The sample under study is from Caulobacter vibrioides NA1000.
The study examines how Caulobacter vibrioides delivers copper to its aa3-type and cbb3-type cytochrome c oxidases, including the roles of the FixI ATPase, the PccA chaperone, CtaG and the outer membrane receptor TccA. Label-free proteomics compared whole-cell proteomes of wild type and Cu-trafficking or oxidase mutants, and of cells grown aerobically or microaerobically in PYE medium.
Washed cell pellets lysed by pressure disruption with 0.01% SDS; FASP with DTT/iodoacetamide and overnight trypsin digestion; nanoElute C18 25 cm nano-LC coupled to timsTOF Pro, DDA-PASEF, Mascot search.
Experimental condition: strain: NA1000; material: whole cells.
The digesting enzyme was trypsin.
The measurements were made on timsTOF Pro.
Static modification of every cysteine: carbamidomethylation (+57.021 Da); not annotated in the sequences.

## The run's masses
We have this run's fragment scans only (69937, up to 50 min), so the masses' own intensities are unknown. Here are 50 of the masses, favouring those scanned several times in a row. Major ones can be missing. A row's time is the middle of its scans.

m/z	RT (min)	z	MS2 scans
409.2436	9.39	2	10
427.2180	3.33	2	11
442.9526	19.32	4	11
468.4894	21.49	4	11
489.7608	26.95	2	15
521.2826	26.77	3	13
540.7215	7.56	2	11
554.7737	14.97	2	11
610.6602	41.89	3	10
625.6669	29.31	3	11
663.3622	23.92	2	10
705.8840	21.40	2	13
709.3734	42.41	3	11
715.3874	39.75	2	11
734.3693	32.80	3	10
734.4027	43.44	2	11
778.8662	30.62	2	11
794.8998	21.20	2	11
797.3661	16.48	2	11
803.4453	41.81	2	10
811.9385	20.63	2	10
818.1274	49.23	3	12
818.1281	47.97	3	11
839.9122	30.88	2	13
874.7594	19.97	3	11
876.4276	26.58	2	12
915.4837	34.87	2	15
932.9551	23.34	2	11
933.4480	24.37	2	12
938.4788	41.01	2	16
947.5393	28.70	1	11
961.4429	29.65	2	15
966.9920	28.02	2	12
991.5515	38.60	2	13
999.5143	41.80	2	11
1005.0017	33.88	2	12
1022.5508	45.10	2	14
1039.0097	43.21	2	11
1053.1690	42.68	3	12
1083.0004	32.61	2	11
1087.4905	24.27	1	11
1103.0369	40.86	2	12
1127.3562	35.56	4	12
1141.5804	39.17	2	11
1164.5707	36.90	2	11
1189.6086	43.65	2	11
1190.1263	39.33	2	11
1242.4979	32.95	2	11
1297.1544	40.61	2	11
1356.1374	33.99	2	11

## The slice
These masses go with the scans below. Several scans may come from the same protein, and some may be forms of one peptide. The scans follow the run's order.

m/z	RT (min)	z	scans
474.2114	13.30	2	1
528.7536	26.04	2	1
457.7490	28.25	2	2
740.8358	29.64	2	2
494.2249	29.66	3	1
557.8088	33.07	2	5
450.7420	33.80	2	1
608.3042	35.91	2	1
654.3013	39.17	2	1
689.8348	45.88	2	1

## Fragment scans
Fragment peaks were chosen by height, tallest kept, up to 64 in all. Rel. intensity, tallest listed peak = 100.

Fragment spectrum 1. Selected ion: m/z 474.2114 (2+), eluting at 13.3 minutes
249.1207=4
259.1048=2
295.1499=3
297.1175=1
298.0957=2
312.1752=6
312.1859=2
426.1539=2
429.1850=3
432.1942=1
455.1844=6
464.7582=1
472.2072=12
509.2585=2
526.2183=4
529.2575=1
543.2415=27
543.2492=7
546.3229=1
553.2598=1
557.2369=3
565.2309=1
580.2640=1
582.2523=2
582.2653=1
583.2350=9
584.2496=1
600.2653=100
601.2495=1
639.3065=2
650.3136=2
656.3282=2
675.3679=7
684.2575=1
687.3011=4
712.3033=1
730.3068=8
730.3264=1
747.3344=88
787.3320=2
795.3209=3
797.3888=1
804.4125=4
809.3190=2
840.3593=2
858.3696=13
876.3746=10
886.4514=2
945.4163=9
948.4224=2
Assignments: y2+ 312.1752 | y3+ 472.2072 | y4+ 543.2492 | y5+ 600.2653 | y6+ 747.3344 | y7+ 876.3746 | y2-NH3+ 295.1499 | y3-NH3+ 455.1844 | y4-NH3+ 526.2183 | y5-NH3+ 583.2350 | y6-NH3+ 730.3068 | y7-H2O+ 858.3696 | internal-CH 298.0957 | internal-GACH 426.1539
Best candidate: AEFGACHR 0.99

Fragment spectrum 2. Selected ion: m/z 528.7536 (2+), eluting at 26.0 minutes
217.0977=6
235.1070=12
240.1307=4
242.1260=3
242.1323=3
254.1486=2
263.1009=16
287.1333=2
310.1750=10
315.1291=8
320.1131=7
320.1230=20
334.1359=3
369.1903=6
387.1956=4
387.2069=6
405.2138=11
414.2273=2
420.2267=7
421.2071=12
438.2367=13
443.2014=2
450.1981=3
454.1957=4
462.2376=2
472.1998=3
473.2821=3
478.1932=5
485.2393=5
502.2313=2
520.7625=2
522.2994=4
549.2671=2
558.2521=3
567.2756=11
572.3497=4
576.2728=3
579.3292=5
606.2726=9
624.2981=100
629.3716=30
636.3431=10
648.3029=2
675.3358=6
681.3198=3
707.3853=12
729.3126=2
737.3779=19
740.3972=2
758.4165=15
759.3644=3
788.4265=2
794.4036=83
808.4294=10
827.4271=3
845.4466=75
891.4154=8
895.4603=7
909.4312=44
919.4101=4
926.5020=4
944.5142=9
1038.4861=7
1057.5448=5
Assignments: y2+ 310.1750 | y3+ 438.2367 | y4+ 567.2756 | y5+ 624.2981 | y6+ 737.3779 | y6++ 369.1903 | y7+ 794.4036 | y8+ 909.4312 | b2+ 263.1009 | b3+ 320.1230 | y3-NH3+ 421.2071 | y4-H2O+ 549.2671 | y8-H2O+ 891.4154 | b7-H2O+ 729.3126 | a2+ 235.1070 | internal-GEQ 315.1291 | internal-GEQY 478.1932
Best candidate: FDGIGEQYK 0.99

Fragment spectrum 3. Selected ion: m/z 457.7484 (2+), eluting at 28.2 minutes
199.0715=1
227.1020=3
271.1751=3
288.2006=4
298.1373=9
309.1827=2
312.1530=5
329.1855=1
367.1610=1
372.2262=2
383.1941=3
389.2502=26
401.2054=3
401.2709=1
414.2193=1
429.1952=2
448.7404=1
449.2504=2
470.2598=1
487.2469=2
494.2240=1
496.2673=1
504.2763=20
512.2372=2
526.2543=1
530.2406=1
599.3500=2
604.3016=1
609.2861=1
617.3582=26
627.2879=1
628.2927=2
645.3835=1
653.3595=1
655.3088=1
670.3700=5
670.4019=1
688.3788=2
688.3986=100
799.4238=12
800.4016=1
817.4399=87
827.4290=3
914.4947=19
Assignments: y2+ 288.2006 | y3+ 389.2502 | y4+ 504.2763 | y5+ 617.3582 | y5++ 309.1827 | y6+ 688.3986 | y7+ 817.4399 | b2+ 227.1020 | b3+ 298.1373 | b5+ 526.2543 | b6+ 627.2879 | y2-NH3+ 271.1751 | y3-NH3+ 372.2262 | y4-NH3+ 487.2469 | y5-H2O+ 599.3500 | y7-H2O+ 799.4238 | y7-NH3+ 800.4016 | b6-H2O+ 609.2861 | precursor-H2O++ 448.7404 | precursor+ 914.4947 | internal-ALDT 401.2054 | internal-EALD 429.1952
Best candidate: PEALDTIR 0.99

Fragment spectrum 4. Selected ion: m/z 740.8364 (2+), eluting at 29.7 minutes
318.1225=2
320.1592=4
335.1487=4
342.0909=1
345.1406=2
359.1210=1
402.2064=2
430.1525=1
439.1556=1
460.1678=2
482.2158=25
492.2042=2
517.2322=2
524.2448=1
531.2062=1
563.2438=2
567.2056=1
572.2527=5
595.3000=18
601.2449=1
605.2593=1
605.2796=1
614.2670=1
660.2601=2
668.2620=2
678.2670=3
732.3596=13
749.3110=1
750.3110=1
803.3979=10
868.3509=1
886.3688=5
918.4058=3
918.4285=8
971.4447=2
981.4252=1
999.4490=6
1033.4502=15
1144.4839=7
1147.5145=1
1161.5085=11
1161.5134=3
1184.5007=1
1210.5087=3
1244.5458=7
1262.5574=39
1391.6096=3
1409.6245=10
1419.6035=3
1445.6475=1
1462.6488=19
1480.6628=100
Assignments: y2+ 335.1487 | y3+ 482.2158 | y4+ 595.3000 | y5+ 732.3596 | y6+ 803.3979 | y6++ 402.2064 | y7+ 918.4285 | y8+ 1033.4502 | y8++ 517.2322 | y9+ 1161.5085 | y10+ 1262.5574 | y11+ 1409.6245 | b3+ 320.1592 | b5+ 563.2438 | b6+ 678.2670 | b7+ 749.3110 | b8+ 886.3688 | b9+ 999.4490 | y2-NH3+ 318.1225 | y9-NH3+ 1144.4839 | y9-H2O++ 572.2527 | y10-H2O+ 1244.5458 | y11-H2O+ 1391.6096 | b6-H2O+ 660.2601 | b8-H2O+ 868.3509 | precursor+ 1480.6628 | internal-TQD 345.1406 | internal-QDD 359.1210 | internal-DDAH 439.1556 | internal-TQDD 460.1678 | internal-FTQD 492.2042
Best candidate: AFTQDDAHIFCR 0.99

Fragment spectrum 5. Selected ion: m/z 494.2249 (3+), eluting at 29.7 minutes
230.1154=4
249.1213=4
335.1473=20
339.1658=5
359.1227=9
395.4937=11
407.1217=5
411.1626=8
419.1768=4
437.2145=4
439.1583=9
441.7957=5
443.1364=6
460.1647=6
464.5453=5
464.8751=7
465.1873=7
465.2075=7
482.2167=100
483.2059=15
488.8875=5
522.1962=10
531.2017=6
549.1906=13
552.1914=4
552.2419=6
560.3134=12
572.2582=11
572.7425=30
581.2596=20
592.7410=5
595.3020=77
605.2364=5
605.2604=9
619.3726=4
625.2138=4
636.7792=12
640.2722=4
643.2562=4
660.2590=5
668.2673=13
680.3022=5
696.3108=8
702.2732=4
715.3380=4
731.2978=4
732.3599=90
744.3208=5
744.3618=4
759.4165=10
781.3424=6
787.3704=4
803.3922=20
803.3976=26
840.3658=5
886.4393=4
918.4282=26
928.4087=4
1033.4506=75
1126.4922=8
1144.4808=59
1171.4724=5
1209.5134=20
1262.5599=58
The same neutral mass as scan 4, at another charge and at about the same time. Recurring here: that scan's y2+, y3+, y4+, y5+, y6+, y7+, y8+ and y10+.
Assignments: y2+ 335.1473 | y3+ 482.2167 | y4+ 595.3020 | y5+ 732.3599 | y6+ 803.3976 | y7+ 918.4282 | y8+ 1033.4506 | y9++ 581.2596 | y10+ 1262.5599 | y3-NH3+ 465.1873 | y5-NH3+ 715.3380 | y9-NH3+ 1144.4808 | y9-H2O++ 572.2582 | y9-NH3++ 572.7425 | y11-H2O++ 696.3108 | b6-H2O+ 660.2590 | b7-H2O+ 731.2978 | internal-TQ 230.1154 | internal-FT 249.1213 | internal-DAHI 437.2145 | internal-DDAH 439.1583 | internal-TQDD 460.1647
Best candidate: AFTQDDAHIFCR 0.99

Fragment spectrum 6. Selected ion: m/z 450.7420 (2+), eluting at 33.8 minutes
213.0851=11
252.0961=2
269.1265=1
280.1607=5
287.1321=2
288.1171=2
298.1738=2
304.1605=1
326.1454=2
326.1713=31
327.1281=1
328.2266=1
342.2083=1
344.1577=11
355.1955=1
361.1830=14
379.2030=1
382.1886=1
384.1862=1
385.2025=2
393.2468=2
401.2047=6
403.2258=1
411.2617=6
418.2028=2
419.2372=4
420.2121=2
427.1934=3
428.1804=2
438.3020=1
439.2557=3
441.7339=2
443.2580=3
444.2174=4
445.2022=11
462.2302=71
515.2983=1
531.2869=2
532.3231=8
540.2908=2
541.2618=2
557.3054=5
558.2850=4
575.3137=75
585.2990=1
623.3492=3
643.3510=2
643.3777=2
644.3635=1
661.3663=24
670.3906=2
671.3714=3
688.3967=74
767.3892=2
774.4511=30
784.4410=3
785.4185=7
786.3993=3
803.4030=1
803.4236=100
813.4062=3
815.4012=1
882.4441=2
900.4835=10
Assignments: y2+ 304.1605 | y3+ 361.1830 | y4+ 462.2302 | y5+ 575.3137 | y6+ 688.3967 | y7+ 803.4236 | b2+ 213.0851 | b3+ 326.1713 | b4+ 439.2557 | y2-NH3+ 287.1321 | y3-NH3+ 344.1577 | y4-H2O+ 444.2174 | y4-NH3+ 445.2022 | y5-H2O+ 557.3054 | y5-NH3+ 558.2850 | y6-H2O+ 670.3906 | y6-NH3+ 671.3714 | y7-H2O+ 785.4185 | y7-NH3+ 786.3993 | a3+ 298.1738 | a4+ 411.2617 | precursor-H2O++ 441.7339 | internal-TGE 288.1171 | internal-LTGE 401.2047
Best candidate: PDLLTGER 0.99

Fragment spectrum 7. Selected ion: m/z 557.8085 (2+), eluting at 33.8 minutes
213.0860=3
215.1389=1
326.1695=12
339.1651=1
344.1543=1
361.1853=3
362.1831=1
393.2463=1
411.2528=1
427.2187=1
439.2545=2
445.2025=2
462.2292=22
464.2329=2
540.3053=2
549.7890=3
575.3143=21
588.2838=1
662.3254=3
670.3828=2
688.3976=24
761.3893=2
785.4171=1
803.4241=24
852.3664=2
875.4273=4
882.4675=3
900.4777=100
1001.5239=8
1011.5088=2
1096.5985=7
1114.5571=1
Relative to scan 6, this peptide measures about 214.13 Da heavier. Shared peaks include scan 6's y3+, y4+, y5+, y6+ and y7+. Shifted by that mass: that scan's b2+ to 427.2187 (b4+ here), b3+ to 540.3053 (b5+ here).
Assignments: y3+ 361.1853 | y4+ 462.2292 | y5+ 575.3143 | y6+ 688.3976 | y7+ 803.4241 | y8+ 900.4777 | y9+ 1001.5239 | b2+ 215.1389 | b4+ 427.2187 | b5+ 540.3053 | y3-NH3+ 344.1543 | y4-NH3+ 445.2025 | y6-H2O+ 670.3828 | y7-H2O+ 785.4171 | y8-H2O+ 882.4675 | internal-PD 213.0860 | internal-PDL 326.1695 | internal-PDLL 439.2545
Best candidate: LTPDLLTGER 0.99

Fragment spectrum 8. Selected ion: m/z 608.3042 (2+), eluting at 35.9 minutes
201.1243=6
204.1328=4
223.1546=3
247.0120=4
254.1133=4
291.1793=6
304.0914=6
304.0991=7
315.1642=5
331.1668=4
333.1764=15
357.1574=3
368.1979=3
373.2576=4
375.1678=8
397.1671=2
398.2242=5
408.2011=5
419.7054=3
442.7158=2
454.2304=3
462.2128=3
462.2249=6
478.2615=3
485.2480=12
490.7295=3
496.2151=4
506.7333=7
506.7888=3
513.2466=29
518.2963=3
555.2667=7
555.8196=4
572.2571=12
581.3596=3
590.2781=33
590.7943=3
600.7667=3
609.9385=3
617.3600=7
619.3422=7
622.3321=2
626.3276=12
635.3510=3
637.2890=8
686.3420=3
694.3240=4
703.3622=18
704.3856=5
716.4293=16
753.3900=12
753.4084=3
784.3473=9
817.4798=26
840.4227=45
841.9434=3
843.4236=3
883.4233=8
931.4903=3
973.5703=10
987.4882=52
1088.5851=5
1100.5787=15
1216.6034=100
Assignments: y2+ 204.1328 | y3+ 333.1764 | y4+ 462.2249 | y5+ 590.2781 | y6+ 703.3622 | y7+ 840.4227 | y8+ 987.4882 | y9+ 1100.5787 | b4+ 513.2466 | b5+ 626.3276 | b7+ 883.4233 | b8++ 506.7333 | y3-H2O+ 315.1642 | y5-H2O+ 572.2571 | y6-NH3+ 686.3420 | y8-H2O++ 485.2480 | a2+ 201.1243
Best candidate: DLFHIQEEGK 0.99

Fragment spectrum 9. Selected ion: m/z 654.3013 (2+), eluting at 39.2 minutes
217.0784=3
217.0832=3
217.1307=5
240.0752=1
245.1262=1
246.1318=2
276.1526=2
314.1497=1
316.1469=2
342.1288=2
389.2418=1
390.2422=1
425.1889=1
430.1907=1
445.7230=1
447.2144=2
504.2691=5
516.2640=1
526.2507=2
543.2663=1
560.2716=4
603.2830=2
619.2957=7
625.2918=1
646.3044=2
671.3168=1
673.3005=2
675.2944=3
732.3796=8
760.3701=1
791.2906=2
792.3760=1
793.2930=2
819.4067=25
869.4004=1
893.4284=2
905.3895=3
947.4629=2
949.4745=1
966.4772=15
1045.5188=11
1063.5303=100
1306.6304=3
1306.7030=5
Assignments: y2+ 276.1526 | y3+ 389.2418 | y4+ 504.2691 | y5+ 619.2957 | y6+ 732.3796 | y7+ 819.4067 | y8+ 966.4772 | y9+ 1063.5303 | b3+ 342.1288 | y9-H2O+ 1045.5188 | b6-H2O+ 671.3168 | a2+ 217.0832 | internal-PF 245.1262 | internal-PFSLD 560.2716 | internal-PFSLDD 675.2944
Best candidate: DEPFSLDDLEK 0.99

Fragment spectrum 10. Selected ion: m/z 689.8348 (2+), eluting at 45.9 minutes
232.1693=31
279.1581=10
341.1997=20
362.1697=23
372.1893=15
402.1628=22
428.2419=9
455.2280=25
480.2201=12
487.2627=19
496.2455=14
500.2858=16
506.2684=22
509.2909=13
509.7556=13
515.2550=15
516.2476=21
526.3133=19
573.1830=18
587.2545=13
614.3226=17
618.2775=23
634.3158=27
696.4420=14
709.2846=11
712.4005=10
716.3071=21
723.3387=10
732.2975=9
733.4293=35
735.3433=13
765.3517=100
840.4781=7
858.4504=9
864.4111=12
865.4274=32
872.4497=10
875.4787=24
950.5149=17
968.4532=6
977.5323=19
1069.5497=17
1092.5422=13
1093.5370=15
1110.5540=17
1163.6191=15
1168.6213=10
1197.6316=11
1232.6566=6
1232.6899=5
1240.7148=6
Assignments: y6+ 618.2775 | y7+ 765.3517 | y8+ 864.4111 | y10+ 1092.5422 | b3+ 402.1628 | b4+ 515.2550 | b5+ 614.3226 | b7+ 858.4504 | y10+ isotope 1093.5370
Best candidate: (+42.01)-MIDLVFPDGSSR 0.99

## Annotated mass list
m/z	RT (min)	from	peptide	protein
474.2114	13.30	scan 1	AEFGACHR	thrS
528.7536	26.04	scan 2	FDGIGEQYK	thrS
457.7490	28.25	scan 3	PEALDTIR	thrS
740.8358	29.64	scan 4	AFTQDDAHIFCR	thrS
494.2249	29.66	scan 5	AFTQDDAHIFCR	thrS
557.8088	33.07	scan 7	LTPDLLTGER	thrS
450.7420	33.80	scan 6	PDLLTGER	thrS
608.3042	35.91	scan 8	DLFHIQEEGK	thrS
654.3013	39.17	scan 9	DEPFSLDDLEK	thrS
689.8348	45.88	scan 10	(+42.01)-MIDLVFPDGSSR	thrS

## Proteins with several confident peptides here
- Scans 1, 2, 3, 4, 5, 6, 7, 8, 9 and 10: 9 peptides of Threonine--tRNA ligase (thrS, B8GZS7). These scans cover residues 1-12, 51-60, 70-77, 114-124, 153-161, 257-266, 362-369 and 384-395 of its 655 residues.